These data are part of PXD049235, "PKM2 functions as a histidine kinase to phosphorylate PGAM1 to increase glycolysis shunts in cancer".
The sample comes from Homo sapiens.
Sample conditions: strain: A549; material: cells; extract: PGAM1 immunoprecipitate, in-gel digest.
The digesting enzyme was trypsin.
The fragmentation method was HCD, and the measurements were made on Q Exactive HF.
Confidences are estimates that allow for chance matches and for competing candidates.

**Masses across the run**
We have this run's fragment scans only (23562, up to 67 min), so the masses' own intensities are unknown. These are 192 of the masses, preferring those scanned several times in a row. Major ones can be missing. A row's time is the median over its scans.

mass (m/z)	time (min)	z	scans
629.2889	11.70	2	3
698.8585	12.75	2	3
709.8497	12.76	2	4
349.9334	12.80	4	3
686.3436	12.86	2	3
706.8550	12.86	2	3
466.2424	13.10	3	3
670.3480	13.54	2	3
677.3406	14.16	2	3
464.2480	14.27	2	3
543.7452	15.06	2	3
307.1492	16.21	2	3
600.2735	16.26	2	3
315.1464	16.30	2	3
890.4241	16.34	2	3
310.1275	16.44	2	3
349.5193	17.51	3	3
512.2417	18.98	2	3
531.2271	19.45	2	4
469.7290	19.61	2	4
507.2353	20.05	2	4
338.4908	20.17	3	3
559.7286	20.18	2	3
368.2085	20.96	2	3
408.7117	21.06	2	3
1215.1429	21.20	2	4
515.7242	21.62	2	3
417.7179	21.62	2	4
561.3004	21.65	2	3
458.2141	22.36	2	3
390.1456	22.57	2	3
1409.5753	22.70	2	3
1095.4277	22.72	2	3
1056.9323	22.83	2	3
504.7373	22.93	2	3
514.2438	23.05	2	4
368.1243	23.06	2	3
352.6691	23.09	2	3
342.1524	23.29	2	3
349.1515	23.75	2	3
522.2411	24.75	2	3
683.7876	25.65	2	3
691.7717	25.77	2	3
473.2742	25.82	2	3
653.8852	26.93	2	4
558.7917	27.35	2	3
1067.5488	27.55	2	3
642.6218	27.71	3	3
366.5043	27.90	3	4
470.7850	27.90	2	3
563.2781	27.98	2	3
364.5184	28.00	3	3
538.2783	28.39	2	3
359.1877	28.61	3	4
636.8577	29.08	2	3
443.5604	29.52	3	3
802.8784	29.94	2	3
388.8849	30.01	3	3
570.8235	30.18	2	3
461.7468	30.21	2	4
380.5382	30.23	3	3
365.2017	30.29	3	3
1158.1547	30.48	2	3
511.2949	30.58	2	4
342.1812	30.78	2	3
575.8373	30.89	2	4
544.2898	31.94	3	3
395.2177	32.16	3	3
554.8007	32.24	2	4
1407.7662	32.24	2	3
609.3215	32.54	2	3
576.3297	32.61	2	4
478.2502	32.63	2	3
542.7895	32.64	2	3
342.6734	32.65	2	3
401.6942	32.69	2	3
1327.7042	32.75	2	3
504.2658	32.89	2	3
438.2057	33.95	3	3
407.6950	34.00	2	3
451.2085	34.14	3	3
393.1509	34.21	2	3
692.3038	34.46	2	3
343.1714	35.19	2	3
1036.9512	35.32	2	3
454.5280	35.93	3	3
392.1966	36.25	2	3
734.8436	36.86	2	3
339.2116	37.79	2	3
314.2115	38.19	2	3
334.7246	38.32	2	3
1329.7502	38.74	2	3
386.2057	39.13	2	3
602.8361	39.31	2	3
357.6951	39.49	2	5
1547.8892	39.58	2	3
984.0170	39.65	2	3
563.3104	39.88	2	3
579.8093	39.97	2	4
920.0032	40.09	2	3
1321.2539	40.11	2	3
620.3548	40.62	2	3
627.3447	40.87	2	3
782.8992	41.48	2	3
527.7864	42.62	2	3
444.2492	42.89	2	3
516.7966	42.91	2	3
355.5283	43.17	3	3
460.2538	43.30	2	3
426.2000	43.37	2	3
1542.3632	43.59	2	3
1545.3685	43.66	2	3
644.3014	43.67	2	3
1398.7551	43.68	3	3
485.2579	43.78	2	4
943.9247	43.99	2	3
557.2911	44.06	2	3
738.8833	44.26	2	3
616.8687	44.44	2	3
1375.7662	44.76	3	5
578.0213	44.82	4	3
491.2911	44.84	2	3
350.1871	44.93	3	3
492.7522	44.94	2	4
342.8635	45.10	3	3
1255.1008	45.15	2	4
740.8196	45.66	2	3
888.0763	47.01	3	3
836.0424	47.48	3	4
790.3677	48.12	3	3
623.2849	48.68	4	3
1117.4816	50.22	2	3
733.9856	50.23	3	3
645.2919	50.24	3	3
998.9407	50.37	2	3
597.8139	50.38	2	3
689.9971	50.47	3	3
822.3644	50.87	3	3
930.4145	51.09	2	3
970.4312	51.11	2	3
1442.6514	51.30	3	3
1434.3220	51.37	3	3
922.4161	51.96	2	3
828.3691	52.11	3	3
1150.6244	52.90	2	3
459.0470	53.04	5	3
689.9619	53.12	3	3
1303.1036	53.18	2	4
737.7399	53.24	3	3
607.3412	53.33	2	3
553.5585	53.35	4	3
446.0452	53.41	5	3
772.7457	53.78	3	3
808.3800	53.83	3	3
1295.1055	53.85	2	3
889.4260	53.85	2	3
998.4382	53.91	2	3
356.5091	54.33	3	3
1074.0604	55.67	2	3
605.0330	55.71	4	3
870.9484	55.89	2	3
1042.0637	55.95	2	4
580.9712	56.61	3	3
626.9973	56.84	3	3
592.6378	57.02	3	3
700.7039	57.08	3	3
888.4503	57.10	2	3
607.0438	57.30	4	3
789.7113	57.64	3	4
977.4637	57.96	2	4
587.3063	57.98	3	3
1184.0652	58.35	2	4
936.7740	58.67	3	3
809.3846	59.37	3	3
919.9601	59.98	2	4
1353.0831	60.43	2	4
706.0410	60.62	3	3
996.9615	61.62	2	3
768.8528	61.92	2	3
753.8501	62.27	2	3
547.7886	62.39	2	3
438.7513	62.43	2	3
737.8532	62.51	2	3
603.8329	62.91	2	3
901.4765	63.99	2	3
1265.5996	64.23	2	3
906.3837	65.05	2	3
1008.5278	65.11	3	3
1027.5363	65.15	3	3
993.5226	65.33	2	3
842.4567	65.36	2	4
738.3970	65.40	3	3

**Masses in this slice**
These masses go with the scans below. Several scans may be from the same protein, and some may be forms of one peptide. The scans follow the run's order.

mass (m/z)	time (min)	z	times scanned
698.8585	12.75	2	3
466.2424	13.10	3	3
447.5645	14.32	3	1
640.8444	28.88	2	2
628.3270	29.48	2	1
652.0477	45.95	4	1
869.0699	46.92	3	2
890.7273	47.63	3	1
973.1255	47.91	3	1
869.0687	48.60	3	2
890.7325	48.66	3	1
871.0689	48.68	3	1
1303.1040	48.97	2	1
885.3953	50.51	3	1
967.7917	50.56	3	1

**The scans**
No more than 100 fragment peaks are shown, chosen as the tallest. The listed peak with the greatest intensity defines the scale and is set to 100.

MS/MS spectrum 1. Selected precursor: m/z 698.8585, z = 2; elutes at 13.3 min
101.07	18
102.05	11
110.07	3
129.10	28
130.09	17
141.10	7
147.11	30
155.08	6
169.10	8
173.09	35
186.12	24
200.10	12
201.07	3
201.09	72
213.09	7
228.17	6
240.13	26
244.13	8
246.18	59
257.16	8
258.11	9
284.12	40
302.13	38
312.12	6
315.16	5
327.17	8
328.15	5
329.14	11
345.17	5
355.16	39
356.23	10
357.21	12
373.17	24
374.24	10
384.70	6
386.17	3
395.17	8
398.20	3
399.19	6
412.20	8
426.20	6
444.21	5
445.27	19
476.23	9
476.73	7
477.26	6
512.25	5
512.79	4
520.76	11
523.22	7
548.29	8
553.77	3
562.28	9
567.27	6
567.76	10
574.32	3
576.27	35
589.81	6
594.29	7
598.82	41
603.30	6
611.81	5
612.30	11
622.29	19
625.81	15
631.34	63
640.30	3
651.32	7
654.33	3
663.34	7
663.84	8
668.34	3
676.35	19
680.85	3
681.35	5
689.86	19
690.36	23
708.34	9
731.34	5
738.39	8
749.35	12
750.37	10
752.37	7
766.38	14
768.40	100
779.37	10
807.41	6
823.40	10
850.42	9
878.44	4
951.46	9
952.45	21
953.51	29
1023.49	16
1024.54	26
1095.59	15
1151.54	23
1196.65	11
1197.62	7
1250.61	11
Likeliest peptide: AETAAK(+57.02)HGEAQVK [fairly confident]
Source protein: Phosphoglycerate mutase 1 (PGAM1, P18669) (or a close relative)
Ions assigned: imm(Q) = 101.07, imm(E) = 102.05, imm(H) = 110.07, y1-H2O = 129.10, y1-NH3 = 130.09, y1 = 147.11, a2 = 173.09, internal-AQ = 200.10, b2 = 201.09, y2-H2O = 228.17, internal-TAA = 244.13, y2 = 246.18, internal-AK(+57.02) = 257.16, internal-GEA = 258.11, b3-H2O = 284.12, b3 = 302.13, b6++ = 315.16, internal-EAQ = 329.14, a4 = 345.17, b4-H2O = 355.16, y3-H2O = 356.23, y3-NH3 = 357.21, b4 = 373.17, y3 = 374.24, y7++ = 384.70, internal-GEAQ = 386.17, internal-HGEA = 395.17, b8++ = 412.20, b5-H2O = 426.20, b5 = 444.21, y4 = 445.27, b9++ = 476.73, y8++ = 477.26, b10++ = 512.25, y9++ = 512.79, y10++ = 548.29, b11-H2O++ = 567.27, b11-NH3++ = 567.76, y5 = 574.32, b11++ = 576.27, y11-H2O++ = 589.81, y11++ = 598.82, b6-NH3 = 612.30, b12++ = 625.81, y6 = 631.34, y12-H2O++ = 654.33, y12++ = 663.34, y12++ 13C = 663.84, precursor-H2O++ = 689.86, precursor-NH3++ = 690.36, a7 = 738.39, b7-NH3 = 749.35, b7 = 766.38, y7 = 768.40, b8 = 823.40, b9 = 952.45, y8 = 953.51, b10 = 1023.49, y9 = 1024.54, y10 = 1095.59, b11 = 1151.54, y11 = 1196.65, b12 = 1250.61

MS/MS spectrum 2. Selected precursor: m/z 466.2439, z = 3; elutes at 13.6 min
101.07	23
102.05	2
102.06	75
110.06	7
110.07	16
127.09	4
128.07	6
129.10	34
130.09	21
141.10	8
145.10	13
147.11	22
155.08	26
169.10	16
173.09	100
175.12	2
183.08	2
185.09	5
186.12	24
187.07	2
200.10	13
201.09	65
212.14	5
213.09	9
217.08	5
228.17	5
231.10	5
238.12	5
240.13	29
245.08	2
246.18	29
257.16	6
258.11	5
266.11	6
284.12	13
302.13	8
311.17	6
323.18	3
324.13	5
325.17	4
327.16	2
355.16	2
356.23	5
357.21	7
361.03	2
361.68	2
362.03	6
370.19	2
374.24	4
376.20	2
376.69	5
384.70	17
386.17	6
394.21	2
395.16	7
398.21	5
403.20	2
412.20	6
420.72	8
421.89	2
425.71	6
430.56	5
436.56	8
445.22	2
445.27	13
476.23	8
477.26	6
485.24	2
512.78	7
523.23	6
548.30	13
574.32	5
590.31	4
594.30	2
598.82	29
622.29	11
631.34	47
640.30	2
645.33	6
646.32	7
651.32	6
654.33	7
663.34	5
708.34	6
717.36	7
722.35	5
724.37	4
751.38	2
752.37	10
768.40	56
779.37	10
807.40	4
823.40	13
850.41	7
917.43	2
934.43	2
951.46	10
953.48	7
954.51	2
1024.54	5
The same neutral mass as scan 1, at another charge and at about the same time. Recurring here: that scan's y6, y7, y7++, y8++, y9++, y10++, y11++ and y12++.
Likeliest peptide: AETAAK(+57.02)HGEAQVK [fairly confident]
Source protein: Phosphoglycerate mutase 1 (PGAM1, P18669) (or a close relative)
Ions assigned: imm(Q) = 101.07, imm(E) = 102.06, imm(H) = 110.07, y1-H2O = 129.10, y1-NH3 = 130.09, y1 = 147.11, a2 = 173.09, b2-H2O = 183.08, internal-GE = 187.07, internal-AQ = 200.10, b2 = 201.09, internal-ET-H2O = 213.09, y2-H2O = 228.17, internal-ET = 231.10, y2 = 246.18, internal-AK(+57.02) = 257.16, internal-GEA = 258.11, b3-H2O = 284.12, b3 = 302.13, internal-K(+57.02)H = 323.18, internal-HGE = 324.13, b4-H2O = 355.16, y3-H2O = 356.23, y3-NH3 = 357.21, y3 = 374.24, y7++ = 384.70, internal-GEAQ = 386.17, internal-HGEA = 395.16, b8-H2O++ = 403.20, b8++ = 412.20, y4 = 445.27, y8++ = 477.26, y9++ = 512.78, y10++ = 548.30, y5 = 574.32, y11-NH3++ = 590.31, y11++ = 598.82, y6 = 631.34, y12-H2O++ = 654.33, y12++ = 663.34, y7-NH3 = 751.38, y7 = 768.40, b8 = 823.40, b9-H2O = 934.43

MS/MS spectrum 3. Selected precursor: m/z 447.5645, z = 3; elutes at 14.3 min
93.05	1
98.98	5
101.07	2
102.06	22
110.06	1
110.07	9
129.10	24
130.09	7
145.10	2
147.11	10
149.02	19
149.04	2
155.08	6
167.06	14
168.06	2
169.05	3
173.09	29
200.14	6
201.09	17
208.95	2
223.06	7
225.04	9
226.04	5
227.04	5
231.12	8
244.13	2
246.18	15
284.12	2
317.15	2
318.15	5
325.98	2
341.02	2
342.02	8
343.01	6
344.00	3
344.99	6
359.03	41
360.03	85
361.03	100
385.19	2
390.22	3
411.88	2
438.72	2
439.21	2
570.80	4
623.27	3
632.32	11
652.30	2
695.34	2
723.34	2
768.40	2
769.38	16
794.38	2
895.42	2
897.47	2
Compared with scan 1, the neutral mass is about 56.03 Da lighter. The peaks in common include that scan's b2, y1 and y2. Moved by the same mass, divided by the ion's charge: that scan's y8 to 897.47, y11++ to 570.80.
Likeliest peptide: AETAAKHGEAQ(+0.98)VK [confident]
Source protein: Phosphoglycerate mutase 1 (PGAM1, P18669) (or a close relative)
Ions assigned: imm(E) = 102.06, imm(H) = 110.07, y1-H2O = 129.10, y1-NH3 = 130.09, y1 = 147.11, a2 = 173.09, b2 = 201.09, internal-TAA = 244.13, y2 = 246.18, b3-H2O = 284.12, y7++ = 385.19, b9-H2O++ = 439.21, y11++ = 570.80, y6 = 632.32, y7 = 769.38, b9 = 895.42, y8 = 897.47

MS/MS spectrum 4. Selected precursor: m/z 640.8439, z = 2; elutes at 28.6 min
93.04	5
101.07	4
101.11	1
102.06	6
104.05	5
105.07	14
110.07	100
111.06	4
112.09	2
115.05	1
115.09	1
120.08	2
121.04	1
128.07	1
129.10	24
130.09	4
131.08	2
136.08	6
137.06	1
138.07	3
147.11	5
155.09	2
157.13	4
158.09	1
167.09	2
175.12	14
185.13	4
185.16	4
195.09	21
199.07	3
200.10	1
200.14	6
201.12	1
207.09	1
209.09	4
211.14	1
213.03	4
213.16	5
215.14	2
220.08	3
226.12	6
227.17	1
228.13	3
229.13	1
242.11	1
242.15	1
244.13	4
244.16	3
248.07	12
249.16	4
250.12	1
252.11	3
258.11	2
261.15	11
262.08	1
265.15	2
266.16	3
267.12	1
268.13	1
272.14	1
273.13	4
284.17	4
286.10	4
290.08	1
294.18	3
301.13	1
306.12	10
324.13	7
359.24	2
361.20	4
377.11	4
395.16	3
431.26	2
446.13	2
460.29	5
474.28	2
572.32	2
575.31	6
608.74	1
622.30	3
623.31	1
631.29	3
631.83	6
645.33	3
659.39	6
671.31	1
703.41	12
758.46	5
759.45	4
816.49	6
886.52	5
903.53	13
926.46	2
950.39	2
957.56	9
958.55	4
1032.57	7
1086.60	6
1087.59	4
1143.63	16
Likeliest peptide: HGEAQVK(+57.02)IWR [fairly confident]
Source protein: Phosphoglycerate mutase 1 (PGAM1, P18669) (or a close relative)
Ions assigned: imm(Q) = 101.07, imm(E) = 102.06, imm(H) = 110.07, imm(R-NH3) = 112.09, y1-NH3 = 158.09, a2 = 167.09, y1 = 175.12, b2 = 195.09, internal-AQ = 200.10, internal-QV-CO = 200.14, internal-QV = 228.13, internal-GEA = 258.11, b3-H2O = 306.12, b3 = 324.13, y2 = 361.20, b4 = 395.16, y3 = 474.28, y9++ = 572.32, b6 = 622.30, precursor-H2O++ = 631.83, y4 = 659.39, y5 = 758.46, y6 = 886.52, y7 = 957.56, y8 = 1086.60, y9 = 1143.63

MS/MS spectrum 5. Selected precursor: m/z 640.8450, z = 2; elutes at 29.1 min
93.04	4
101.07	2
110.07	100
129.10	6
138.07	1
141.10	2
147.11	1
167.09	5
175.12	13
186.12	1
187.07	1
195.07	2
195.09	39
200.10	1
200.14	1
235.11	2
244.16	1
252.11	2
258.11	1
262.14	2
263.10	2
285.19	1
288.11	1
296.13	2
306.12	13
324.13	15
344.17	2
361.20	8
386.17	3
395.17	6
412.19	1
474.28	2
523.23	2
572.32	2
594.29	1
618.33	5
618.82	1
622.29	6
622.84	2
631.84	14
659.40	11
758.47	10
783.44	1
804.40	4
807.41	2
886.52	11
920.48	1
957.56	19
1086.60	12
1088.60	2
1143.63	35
The same precursor as scan 4. Shared peaks include that scan's y3, y4, y5, y6, y7, y8, y9 and y9++.
Likeliest peptide: HGEAQVK(+57.02)IWR [fairly confident]
Source protein: Phosphoglycerate mutase 1 (PGAM1, P18669) (or a close relative)
Ions assigned: imm(Q) = 101.07, imm(H) = 110.07, a2 = 167.09, y1 = 175.12, internal-GE = 187.07, b2 = 195.09, internal-AQ = 200.10, internal-GEA = 258.11, internal-VK(+57.02) = 285.19, a3 = 296.13, b3-H2O = 306.12, b3 = 324.13, y2-NH3 = 344.17, y2 = 361.20, internal-GEAQ = 386.17, b4 = 395.17, y3 = 474.28, b5 = 523.23, y9++ = 572.32, b6 = 622.29, precursor-H2O++ = 631.84, y4 = 659.40, y5 = 758.47, b7 = 807.41, y6 = 886.52, b8 = 920.48, y7 = 957.56, y8 = 1086.60, y9 = 1143.63

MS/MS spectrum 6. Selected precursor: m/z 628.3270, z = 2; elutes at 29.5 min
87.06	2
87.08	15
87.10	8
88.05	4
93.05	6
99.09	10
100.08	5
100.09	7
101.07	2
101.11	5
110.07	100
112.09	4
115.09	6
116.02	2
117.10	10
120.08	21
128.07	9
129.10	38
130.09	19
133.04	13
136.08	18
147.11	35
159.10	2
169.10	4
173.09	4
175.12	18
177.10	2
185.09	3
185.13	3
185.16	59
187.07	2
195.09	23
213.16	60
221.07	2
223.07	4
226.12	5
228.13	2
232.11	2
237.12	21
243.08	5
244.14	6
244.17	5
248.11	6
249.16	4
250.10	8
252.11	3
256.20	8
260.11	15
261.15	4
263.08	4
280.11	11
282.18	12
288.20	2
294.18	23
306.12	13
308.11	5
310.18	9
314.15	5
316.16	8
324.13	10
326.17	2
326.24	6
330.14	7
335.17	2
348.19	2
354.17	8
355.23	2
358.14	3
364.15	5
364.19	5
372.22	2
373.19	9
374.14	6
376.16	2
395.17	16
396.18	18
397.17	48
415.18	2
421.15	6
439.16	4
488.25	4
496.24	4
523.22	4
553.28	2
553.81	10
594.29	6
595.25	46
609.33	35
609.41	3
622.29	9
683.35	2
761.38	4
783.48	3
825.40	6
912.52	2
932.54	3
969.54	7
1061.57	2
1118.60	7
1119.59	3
Compared with scan 4, the neutral mass is about 25.03 Da lighter. Recurring here: scan 4's b2, b3, b4, b6 and y1. Moved by the same mass: scan 4's y7 to 932.54, y8 to 1061.57, y9 to 1118.60.
Likeliest peptide: HGEAQVKIW(+31.99)R [leaning]
Source protein: Phosphoglycerate mutase 1 (PGAM1, P18669) (or a close relative), if the peptide is right
Ions assigned: imm(Q) = 101.07, imm(K) = 101.11, imm(H) = 110.07, imm(R-NH3) = 112.09, y1 = 175.12, b2 = 195.09, b3-H2O = 306.12, b3 = 324.13, y2-NH3 = 376.16, b4 = 395.17, b5 = 523.22, b6 = 622.29, y7 = 932.54, y8 = 1061.57, y9 = 1118.60

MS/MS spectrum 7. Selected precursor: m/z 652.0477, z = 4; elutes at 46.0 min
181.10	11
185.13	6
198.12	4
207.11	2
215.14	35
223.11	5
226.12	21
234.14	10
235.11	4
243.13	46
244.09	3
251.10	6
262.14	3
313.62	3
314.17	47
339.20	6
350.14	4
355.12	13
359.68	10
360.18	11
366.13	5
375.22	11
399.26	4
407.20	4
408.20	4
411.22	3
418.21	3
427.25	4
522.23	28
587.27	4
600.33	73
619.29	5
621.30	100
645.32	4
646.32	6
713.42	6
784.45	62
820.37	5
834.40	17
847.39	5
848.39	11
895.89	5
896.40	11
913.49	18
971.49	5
Likeliest peptide: RSYDVPPPPM(+15.99)EPDHP(+15.99)FYSNISK [doubtful] / RSYDVPPPPM(+15.99)EPDH(+15.99)PFYSNISK [doubtful]
Positional isomers that this scan does not fully resolve.
Source protein: Phosphoglycerate mutase 1 (PGAM1, P18669) (or a close relative), if the peptide is right
Ions assigned under the best match: y2 = 234.14, b6++ = 359.68, internal-SYD = 366.13, b3 = 407.20, b7++ = 408.20, b4 = 522.23, b5 = 621.30, b21+++ = 820.37, y14++ = 847.39, y15++ = 895.89, y15++ 13C = 896.40, y8 = 971.49

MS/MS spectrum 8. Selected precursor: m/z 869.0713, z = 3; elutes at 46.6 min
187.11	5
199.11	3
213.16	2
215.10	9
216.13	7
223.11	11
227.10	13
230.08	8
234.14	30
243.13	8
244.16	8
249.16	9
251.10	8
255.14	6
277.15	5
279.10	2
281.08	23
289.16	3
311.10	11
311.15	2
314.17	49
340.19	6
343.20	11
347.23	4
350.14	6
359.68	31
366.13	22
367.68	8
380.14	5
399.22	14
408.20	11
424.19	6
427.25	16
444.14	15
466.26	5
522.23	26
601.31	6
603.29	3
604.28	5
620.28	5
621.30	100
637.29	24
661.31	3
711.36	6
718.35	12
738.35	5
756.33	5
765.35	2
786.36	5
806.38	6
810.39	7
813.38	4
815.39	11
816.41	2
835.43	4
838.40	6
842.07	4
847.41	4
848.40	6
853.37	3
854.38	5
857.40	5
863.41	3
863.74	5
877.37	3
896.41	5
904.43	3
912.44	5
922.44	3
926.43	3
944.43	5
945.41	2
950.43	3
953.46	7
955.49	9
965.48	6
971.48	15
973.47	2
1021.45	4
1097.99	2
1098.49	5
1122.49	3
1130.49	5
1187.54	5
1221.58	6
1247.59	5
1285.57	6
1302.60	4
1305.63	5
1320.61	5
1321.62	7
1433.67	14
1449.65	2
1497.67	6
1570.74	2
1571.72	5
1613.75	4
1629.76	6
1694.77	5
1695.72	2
Likeliest peptide: RSYDVPPPPM(+15.99)EPDHP(+15.99)FYSNISK [tentative] / RSYDVPPPPM(+15.99)EPDH(+15.99)PFYSNISK [doubtful]
Positional isomers that this scan does not fully resolve.
Source protein: Phosphoglycerate mutase 1 (PGAM1, P18669) (or a close relative), if the peptide is right
Ions assigned under the best match: y2-H2O = 216.13, y2 = 234.14, b5++ = 311.15, y3 = 347.23, internal-PDH = 350.14, b6++ = 359.68, internal-SYD = 366.13, b7++ = 408.20, internal-P(+15.99)FY = 424.19, b4 = 522.23, b5-H2O = 603.29, b5-NH3 = 604.28, b5 = 621.30, y6 = 711.36, b6 = 718.35, internal-P(+15.99)FYSNI = 738.35, b7 = 815.39, precursor-NH3+++ = 863.41, precursor-NH3+++ 13C = 863.74, b8 = 912.44, y16++ = 944.43, y8-H2O = 953.46, y8 = 971.48, b11-CH4SO = 1221.58, b11 = 1285.57, y11-H2O = 1302.60, y11 = 1320.61, y11 13C = 1321.62, b13-CH4SO = 1433.67, y12 = 1449.65, b13 = 1497.67, y14-CH4SO = 1629.76

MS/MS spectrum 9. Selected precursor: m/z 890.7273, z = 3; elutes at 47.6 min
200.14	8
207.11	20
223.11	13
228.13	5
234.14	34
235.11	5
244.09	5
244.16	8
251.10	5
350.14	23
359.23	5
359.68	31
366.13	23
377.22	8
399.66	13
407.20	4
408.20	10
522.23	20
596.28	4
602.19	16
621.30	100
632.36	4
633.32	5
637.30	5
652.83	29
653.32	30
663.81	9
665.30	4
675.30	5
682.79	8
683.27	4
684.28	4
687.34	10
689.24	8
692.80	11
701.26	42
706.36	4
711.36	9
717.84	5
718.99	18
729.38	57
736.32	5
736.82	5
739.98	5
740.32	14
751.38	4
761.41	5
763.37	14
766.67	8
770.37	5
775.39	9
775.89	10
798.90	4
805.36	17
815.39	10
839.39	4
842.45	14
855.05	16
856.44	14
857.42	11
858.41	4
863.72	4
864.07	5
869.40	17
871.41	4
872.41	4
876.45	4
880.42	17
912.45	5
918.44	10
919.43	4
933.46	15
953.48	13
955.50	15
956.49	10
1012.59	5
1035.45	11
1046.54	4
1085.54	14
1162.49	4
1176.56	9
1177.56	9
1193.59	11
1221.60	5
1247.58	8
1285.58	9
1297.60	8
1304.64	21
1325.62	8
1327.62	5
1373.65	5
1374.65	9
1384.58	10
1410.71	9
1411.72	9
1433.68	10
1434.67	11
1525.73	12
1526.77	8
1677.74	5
Likeliest peptide: RSYDVPPPPM(+15.99)EPDHPFY(+79.97)SNISK via the M+1 peak [tentative] / RSY(+79.97)DVPPPPM(+15.99)EPDHPFYSNISK via the M+1 peak [doubtful]
Positional isomers that this scan does not fully resolve.
Source protein: Phosphoglycerate mutase 1 (PGAM1, P18669) (or a close relative), if the peptide is right
Ions assigned under the best match: y2 = 234.14, b6++ = 359.68, internal-SYD = 366.13, b3 = 407.20, b7++ = 408.20, b4 = 522.23, b5 = 621.30, internal-PPM(+15.99)EPD = 683.27, y11-NH3++ = 684.28, y11++ = 692.80, b13-H2O++ = 740.32, b8 = 912.45, y8 = 1035.45, b11 = 1285.58, y11 = 1384.58

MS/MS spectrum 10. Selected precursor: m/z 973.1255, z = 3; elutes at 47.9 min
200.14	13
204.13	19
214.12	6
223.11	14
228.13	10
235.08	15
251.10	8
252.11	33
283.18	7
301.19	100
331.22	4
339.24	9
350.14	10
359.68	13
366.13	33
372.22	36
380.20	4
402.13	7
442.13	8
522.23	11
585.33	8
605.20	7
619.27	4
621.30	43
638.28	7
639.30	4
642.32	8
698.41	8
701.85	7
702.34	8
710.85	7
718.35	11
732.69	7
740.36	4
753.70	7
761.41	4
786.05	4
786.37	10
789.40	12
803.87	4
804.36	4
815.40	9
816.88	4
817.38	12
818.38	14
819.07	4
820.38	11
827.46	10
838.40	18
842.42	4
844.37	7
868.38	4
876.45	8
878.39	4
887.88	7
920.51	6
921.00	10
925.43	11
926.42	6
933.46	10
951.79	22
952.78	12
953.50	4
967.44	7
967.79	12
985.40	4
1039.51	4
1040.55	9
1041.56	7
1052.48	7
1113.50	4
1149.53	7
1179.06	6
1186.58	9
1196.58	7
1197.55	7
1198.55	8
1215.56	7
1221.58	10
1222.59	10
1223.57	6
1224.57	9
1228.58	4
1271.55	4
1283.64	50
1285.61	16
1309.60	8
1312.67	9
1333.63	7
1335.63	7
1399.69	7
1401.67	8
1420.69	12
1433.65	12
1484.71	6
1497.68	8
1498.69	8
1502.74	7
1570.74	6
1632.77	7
Likeliest peptide: RSYDVPPPPM(+15.99)EPDHPFYSNISK(+57.02)DR [doubtful]
Source protein: Phosphoglycerate mutase 1 (PGAM1, P18669) (or a close relative), if the peptide is right
Ions assigned: b6++ = 359.68, internal-SYD = 366.13, b4 = 522.23, b5 = 621.30, y10++ = 642.32, y11-H2O++ = 701.85, y11-NH3++ = 702.34, y11++ = 710.85, b6 = 718.35, b7 = 815.40, y13++ = 816.88, y7 = 876.45, precursor-NH3+++ = 967.44, y8 = 1039.51, b19-NH3++ = 1113.50, y9 = 1186.58, y20++ = 1198.55, b11-CH4SO = 1221.58, b11-CH4SO 13C = 1222.59, y10 = 1283.64, b11 = 1285.61, y11 = 1420.69, b13 = 1497.68, b13 13C = 1498.69, y13 = 1632.77

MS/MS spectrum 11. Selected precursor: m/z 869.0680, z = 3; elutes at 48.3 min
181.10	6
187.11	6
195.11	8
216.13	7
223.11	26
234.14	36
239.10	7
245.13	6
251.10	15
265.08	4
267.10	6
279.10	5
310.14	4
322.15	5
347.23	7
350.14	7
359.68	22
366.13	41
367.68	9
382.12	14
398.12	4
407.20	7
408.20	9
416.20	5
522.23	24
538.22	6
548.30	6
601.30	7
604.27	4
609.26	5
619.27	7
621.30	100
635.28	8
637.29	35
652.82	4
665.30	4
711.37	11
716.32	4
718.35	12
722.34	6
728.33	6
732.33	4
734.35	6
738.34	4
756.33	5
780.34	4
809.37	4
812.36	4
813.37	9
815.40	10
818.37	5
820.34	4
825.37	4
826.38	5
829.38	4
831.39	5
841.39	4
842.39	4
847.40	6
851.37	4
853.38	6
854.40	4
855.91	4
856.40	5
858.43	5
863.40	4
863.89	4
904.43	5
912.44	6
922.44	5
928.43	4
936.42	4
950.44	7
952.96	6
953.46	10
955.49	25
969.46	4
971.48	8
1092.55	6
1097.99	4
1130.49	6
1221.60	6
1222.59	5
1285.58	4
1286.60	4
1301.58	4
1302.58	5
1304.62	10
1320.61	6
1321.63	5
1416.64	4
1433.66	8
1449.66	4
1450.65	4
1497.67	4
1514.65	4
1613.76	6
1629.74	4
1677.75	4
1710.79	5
Likeliest peptide: RSYDVP(+15.99)PPPM(+15.99)EPDHPFYSNISK [tentative] / RSYDVPP(+15.99)PPM(+15.99)EPDHPFYSNISK [doubtful] / RSYDVPPP(+15.99)PM(+15.99)EPDHPFYSNISK [doubtful]
Positional isomers that this scan does not fully resolve.
Source protein: Phosphoglycerate mutase 1 (PGAM1, P18669) (or a close relative), if the peptide is right
Ions assigned under the best match: y2-H2O = 216.13, y2 = 234.14, y3 = 347.23, internal-PDH = 350.14, internal-SYD = 366.13, b6++ = 367.68, b7++ = 416.20, b4 = 522.23, y5 = 548.30, b5-NH3 = 604.27, internal-PFYSN = 609.26, b5 = 621.30, y11++ = 652.82, internal-PPPM(+15.99)EP = 665.30, y6 = 711.37, internal-PFYSNI = 722.34, b6 = 734.35, y7 = 858.43, precursor-NH3+++ = 863.40, y8 = 955.49, y9 = 1092.55, b11 = 1301.58, b11 13C = 1302.58, y11 = 1304.62, y12-NH3 = 1416.64, y12 = 1433.66, b13-CH4SO = 1449.66, b13-CH4SO 13C = 1450.65, y14-CH4SO = 1613.76, y14 = 1677.75

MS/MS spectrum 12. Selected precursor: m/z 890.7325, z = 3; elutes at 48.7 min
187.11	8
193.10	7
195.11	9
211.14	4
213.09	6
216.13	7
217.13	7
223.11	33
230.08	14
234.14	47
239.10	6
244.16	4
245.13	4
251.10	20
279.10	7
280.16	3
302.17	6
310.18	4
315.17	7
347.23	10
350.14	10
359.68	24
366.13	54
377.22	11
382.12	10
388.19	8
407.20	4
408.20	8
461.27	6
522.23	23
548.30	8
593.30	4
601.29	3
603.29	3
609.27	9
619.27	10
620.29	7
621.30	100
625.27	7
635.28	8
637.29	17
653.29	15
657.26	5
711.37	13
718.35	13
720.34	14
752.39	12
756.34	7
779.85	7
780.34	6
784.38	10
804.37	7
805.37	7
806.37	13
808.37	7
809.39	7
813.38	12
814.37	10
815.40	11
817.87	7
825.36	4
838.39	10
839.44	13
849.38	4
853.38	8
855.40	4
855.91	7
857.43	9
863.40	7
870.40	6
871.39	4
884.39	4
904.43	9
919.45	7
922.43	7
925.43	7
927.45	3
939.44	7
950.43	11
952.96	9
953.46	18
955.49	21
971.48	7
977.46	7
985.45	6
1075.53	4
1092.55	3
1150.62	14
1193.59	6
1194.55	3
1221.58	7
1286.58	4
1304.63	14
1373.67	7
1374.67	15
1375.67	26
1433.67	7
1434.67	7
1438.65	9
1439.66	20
Likeliest peptide: RSYDVPPPPM(+15.99)EPDHPFY(+79.97)SNISK via the M+1 peak [leaning] / RSYDVPPPPMEPDH(+15.99)PFY(+79.97)SNISK via the M+1 peak [doubtful]
Positional isomers that this scan does not fully resolve.
Source protein: Phosphoglycerate mutase 1 (PGAM1, P18669) (or a close relative), if the peptide is right
Ions assigned under the best match: y2-H2O = 216.13, y2 = 234.14, internal-SNI = 315.17, y3 = 347.23, internal-PDH = 350.14, b6++ = 359.68, internal-SYD = 366.13, b7++ = 408.20, y4 = 461.27, b4 = 522.23, y5 = 548.30, a5 = 593.30, b5 = 621.30, b6 = 718.35, b7 = 815.40, b14++ = 817.87, precursor-H2O+++ = 884.39, b10-CH4SO = 1092.55, b11-CH4SO = 1221.58, b13-CH4SO = 1433.67, b13-CH4SO 13C = 1434.67

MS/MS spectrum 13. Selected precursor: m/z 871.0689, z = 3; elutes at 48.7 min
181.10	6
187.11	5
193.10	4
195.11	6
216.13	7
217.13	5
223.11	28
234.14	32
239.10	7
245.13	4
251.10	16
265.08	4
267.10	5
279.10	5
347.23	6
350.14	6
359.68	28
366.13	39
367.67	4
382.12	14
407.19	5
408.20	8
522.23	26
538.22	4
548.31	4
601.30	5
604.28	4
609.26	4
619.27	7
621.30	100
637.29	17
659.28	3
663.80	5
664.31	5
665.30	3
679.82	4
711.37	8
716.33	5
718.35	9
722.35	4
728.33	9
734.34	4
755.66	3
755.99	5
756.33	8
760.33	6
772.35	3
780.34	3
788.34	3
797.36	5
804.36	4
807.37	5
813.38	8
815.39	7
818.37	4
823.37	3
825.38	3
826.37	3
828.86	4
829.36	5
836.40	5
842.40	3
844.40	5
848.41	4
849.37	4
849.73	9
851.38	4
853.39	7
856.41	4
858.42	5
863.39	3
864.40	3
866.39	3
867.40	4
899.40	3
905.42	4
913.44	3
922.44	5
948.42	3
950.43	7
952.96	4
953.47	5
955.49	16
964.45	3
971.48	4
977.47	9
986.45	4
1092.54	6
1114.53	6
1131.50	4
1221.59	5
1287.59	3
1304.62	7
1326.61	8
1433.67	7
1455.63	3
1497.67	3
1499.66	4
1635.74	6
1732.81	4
Likeliest peptide: RSYDVPPPPM(+15.99)EPDHPFYSNISK with a sodium ion in place of a proton (+21.982 Da); the site is not settled [fairly confident]
Source protein: Phosphoglycerate mutase 1 (PGAM1, P18669) (or a close relative)
Ions assigned: y2-H2O = 216.13, y2 = 234.14, y3 = 347.23, b6++ = 359.68, internal-SYD = 366.13, b7++ = 408.20, b4 = 522.23, y5 = 548.31, b5-NH3 = 604.28, internal-PFYSN = 609.26, b5 = 621.30, y11++ = 663.80, internal-PPPPM(+15.99)E = 665.30, y6 = 711.37, b6 = 718.35, internal-PFYSNI = 722.35, y12++ = 728.33, b13++ = 760.33, b7 = 815.39, b14++ = 828.86, b14++ 13C = 829.36, precursor-CH4SO+++ = 849.73, y7 = 858.42, y8 = 955.49, y9 = 1092.54, b11-CH4SO = 1221.59, y11 = 1326.61, y12 = 1455.63, y14-CH4SO = 1635.74

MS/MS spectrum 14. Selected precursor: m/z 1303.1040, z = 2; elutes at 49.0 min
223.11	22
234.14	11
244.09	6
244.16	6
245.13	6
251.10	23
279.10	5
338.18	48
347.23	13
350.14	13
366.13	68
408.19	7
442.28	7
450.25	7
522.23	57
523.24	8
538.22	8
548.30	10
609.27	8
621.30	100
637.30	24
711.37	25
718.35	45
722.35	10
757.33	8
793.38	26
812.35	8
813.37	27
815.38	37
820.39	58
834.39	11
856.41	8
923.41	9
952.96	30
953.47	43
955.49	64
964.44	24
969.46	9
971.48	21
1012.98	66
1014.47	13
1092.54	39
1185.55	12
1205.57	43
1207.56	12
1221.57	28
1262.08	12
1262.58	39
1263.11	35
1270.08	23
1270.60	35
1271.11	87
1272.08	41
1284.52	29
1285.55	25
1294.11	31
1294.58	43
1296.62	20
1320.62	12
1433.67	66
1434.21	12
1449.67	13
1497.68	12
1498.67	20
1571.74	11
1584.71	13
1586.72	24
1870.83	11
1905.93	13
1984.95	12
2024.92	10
Likeliest peptide: RSYDVPPPPM(+15.99)EP(+15.99)DHPFYSNISK [doubtful] / RSYDVPPPPM(+15.99)EPDH(+15.99)PFYSNISK [doubtful]
Positional isomers that this scan does not fully resolve.
Source protein: Phosphoglycerate mutase 1 (PGAM1, P18669) (or a close relative), if the peptide is right
Ions assigned under the best match: y2 = 234.14, y3 = 347.23, internal-SYD = 366.13, internal-PFY = 408.19, b4 = 522.23, y5 = 548.30, b5 = 621.30, y6 = 711.37, b6 = 718.35, internal-PFYSNI = 722.35, b13++ = 757.33, y8 = 955.49, y9 = 1092.54, y10 = 1207.56, precursor-CH4SO++ = 1271.11, precursor-H2O++ = 1294.11, precursor-NH3++ = 1294.58, y11 = 1320.62, y12 = 1449.67, b14-CH4SO = 1586.72, y16-NH3 = 1870.83

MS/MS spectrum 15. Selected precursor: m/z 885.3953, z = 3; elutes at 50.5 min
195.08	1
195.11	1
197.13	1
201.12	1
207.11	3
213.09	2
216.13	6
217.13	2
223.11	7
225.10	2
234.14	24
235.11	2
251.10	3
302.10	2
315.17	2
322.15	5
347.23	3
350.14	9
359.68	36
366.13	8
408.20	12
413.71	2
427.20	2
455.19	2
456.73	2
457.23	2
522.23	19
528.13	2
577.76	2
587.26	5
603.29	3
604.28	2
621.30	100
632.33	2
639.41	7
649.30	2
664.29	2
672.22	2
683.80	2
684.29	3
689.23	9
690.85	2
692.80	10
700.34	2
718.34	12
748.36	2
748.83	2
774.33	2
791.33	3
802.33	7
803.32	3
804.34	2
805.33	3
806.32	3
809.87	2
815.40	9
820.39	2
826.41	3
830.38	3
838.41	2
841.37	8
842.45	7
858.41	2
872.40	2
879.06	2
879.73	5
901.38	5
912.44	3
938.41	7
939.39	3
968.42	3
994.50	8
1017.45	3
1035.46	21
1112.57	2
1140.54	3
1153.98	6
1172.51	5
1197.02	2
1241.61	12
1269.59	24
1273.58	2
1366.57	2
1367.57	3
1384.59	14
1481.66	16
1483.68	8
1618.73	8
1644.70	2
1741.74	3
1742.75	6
Likeliest peptide: RSYDVPPPPMEPDHPFY(+79.97)SNISK via the M+1 peak [confident]
Source protein: Phosphoglycerate mutase 1 (PGAM1, P18669) (or a close relative)
Ions assigned: internal-PP = 195.11, internal-VP = 197.13, internal-IS = 201.12, internal-PD = 213.09, y2-H2O = 216.13, internal-SY-CO = 223.11, y2 = 234.14, internal-SY = 251.10, internal-SNI = 315.17, y3 = 347.23, internal-PDH = 350.14, b6++ = 359.68, internal-SYD = 366.13, b7++ = 408.20, internal-PPME = 455.19, b8++ = 456.73, b8++ 13C = 457.23, b4 = 522.23, y9-H2O++ = 577.76, b5-H2O = 603.29, b5 = 621.30, internal-PPPPME = 649.30, y11-H2O++ = 683.80, y11-NH3++ = 684.29, internal-PFY(+79.97)SN = 689.23, y11++ = 692.80, b6-H2O = 700.34, b6 = 718.34, y6 = 791.33, b14++ = 809.87, b7 = 815.40, b15++ = 858.41, precursor-H2O+++ = 879.06, b8 = 912.44, y7 = 938.41, y16++ = 968.42, y8-H2O = 1017.45, y8 = 1035.46, b10 = 1140.54, b19++ = 1153.98, y9 = 1172.51, y20-NH3++ = 1197.02, b11 = 1269.59, y11-H2O = 1366.57, y11-NH3 = 1367.57, y11 = 1384.59, b13 = 1481.66, b14 = 1618.73, y13 = 1644.70, y14 = 1741.74, y14 13C = 1742.75

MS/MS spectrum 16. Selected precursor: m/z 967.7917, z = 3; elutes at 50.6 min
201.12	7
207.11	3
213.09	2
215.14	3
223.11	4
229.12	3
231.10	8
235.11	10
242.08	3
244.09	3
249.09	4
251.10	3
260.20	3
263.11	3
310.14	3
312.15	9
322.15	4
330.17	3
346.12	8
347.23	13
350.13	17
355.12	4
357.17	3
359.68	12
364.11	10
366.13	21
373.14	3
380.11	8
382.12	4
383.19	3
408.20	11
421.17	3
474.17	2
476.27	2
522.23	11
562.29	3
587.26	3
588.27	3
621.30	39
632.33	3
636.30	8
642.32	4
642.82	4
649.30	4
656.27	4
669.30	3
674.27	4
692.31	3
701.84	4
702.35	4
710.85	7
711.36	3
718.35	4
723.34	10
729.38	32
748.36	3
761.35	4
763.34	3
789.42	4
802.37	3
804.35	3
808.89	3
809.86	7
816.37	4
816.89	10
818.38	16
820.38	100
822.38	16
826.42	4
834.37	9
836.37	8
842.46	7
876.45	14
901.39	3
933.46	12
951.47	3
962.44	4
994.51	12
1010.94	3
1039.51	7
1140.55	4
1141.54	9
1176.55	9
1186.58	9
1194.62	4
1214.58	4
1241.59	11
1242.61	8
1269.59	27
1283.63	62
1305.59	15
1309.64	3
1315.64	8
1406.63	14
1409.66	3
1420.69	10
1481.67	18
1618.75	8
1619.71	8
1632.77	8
Against scan 13, this peptide measures about 290.17 Da heavier. Shared peaks include that scan's b4, b5, b6, b6++ and b7++.
Likeliest peptide: RSYDVPPPPMEPDHPFYSNISK(+57.02)DR [leaning] / RSYDVPPPPMEPDHPFYSNISKD(+57.02)R [doubtful]
Positional isomers that this scan does not fully resolve.
Source protein: Phosphoglycerate mutase 1 (PGAM1, P18669) (or a close relative), if the peptide is right
Ions assigned under the best match: internal-DVP = 312.15, b6++ = 359.68, internal-SYD = 366.13, b7++ = 408.20, b4 = 522.23, y4 = 562.29, b5 = 621.30, y10++ = 642.32, y10++ 13C = 642.82, internal-PPPPME = 649.30, y11-H2O++ = 701.84, y11-H2O++ 13C = 702.35, y11++ = 710.85, b6 = 718.35, y6 = 789.42, b14++ = 809.86, y13++ = 816.89, y7 = 876.45, y8 = 1039.51, b10 = 1140.55, y9 = 1186.58, a11 = 1241.59, b11 = 1269.59, y10 = 1283.63, y11 = 1420.69, b13 = 1481.67, y13 = 1632.77

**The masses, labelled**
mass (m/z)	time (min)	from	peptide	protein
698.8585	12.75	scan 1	AETAAK(+57.02)HGEAQVK	PGAM1 (or a close relative)
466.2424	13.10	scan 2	AETAAK(+57.02)HGEAQVK	PGAM1 (or a close relative)
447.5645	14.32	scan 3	AETAAKHGEAQ(+0.98)VK	PGAM1 (or a close relative)
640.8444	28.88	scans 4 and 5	HGEAQVK(+57.02)IWR	PGAM1 (or a close relative)
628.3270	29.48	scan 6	HGEAQVKIW(+31.99)R (uncertain)	PGAM1 (or a close relative), if the peptide is right
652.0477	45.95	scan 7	RSYDVPPPPM(+15.99)EPDHP(+15.99)FYSNISK (only a guess)	PGAM1 (or a close relative), if the peptide is right
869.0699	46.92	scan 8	RSYDVPPPPM(+15.99)EPDHP(+15.99)FYSNISK (uncertain)	PGAM1 (or a close relative), if the peptide is right
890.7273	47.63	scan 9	RSYDVPPPPM(+15.99)EPDHPFY(+79.97)SNISK via the M+1 peak (only a guess)	PGAM1 (or a close relative), if the peptide is right
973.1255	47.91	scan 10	RSYDVPPPPM(+15.99)EPDHPFYSNISK(+57.02)DR (only a guess)	PGAM1 (or a close relative), if the peptide is right
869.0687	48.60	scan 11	RSYDVP(+15.99)PPPM(+15.99)EPDHPFYSNISK (only a guess)	PGAM1 (or a close relative), if the peptide is right
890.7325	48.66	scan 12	RSYDVPPPPM(+15.99)EPDHPFY(+79.97)SNISK via the M+1 peak (uncertain)	PGAM1 (or a close relative), if the peptide is right
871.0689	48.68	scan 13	RSYDVPPPPM(+15.99)EPDHPFYSNISK + a sodium ion in place of a proton (+21.982 Da) (site open)	PGAM1 (or a close relative)
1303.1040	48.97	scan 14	RSYDVPPPPM(+15.99)EP(+15.99)DHPFYSNISK (only a guess)	PGAM1 (or a close relative), if the peptide is right
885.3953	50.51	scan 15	RSYDVPPPPMEPDHPFY(+79.97)SNISK via the M+1 peak	PGAM1 (or a close relative)
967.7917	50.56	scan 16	RSYDVPPPPMEPDHPFYSNISK(+57.02)DR (uncertain)	PGAM1 (or a close relative), if the peptide is right

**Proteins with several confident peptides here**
- Scans 1, 2, 3, 4, 5, 13 and 15: 3 peptides of Phosphoglycerate mutase 1 (PGAM1, P18669). These scans cover residues 101-138 of its 254 residues. Each could also come from a close relative. Scans 6, 7, 8, 9, 10, 11, 12, 14 and 16 may belong here too.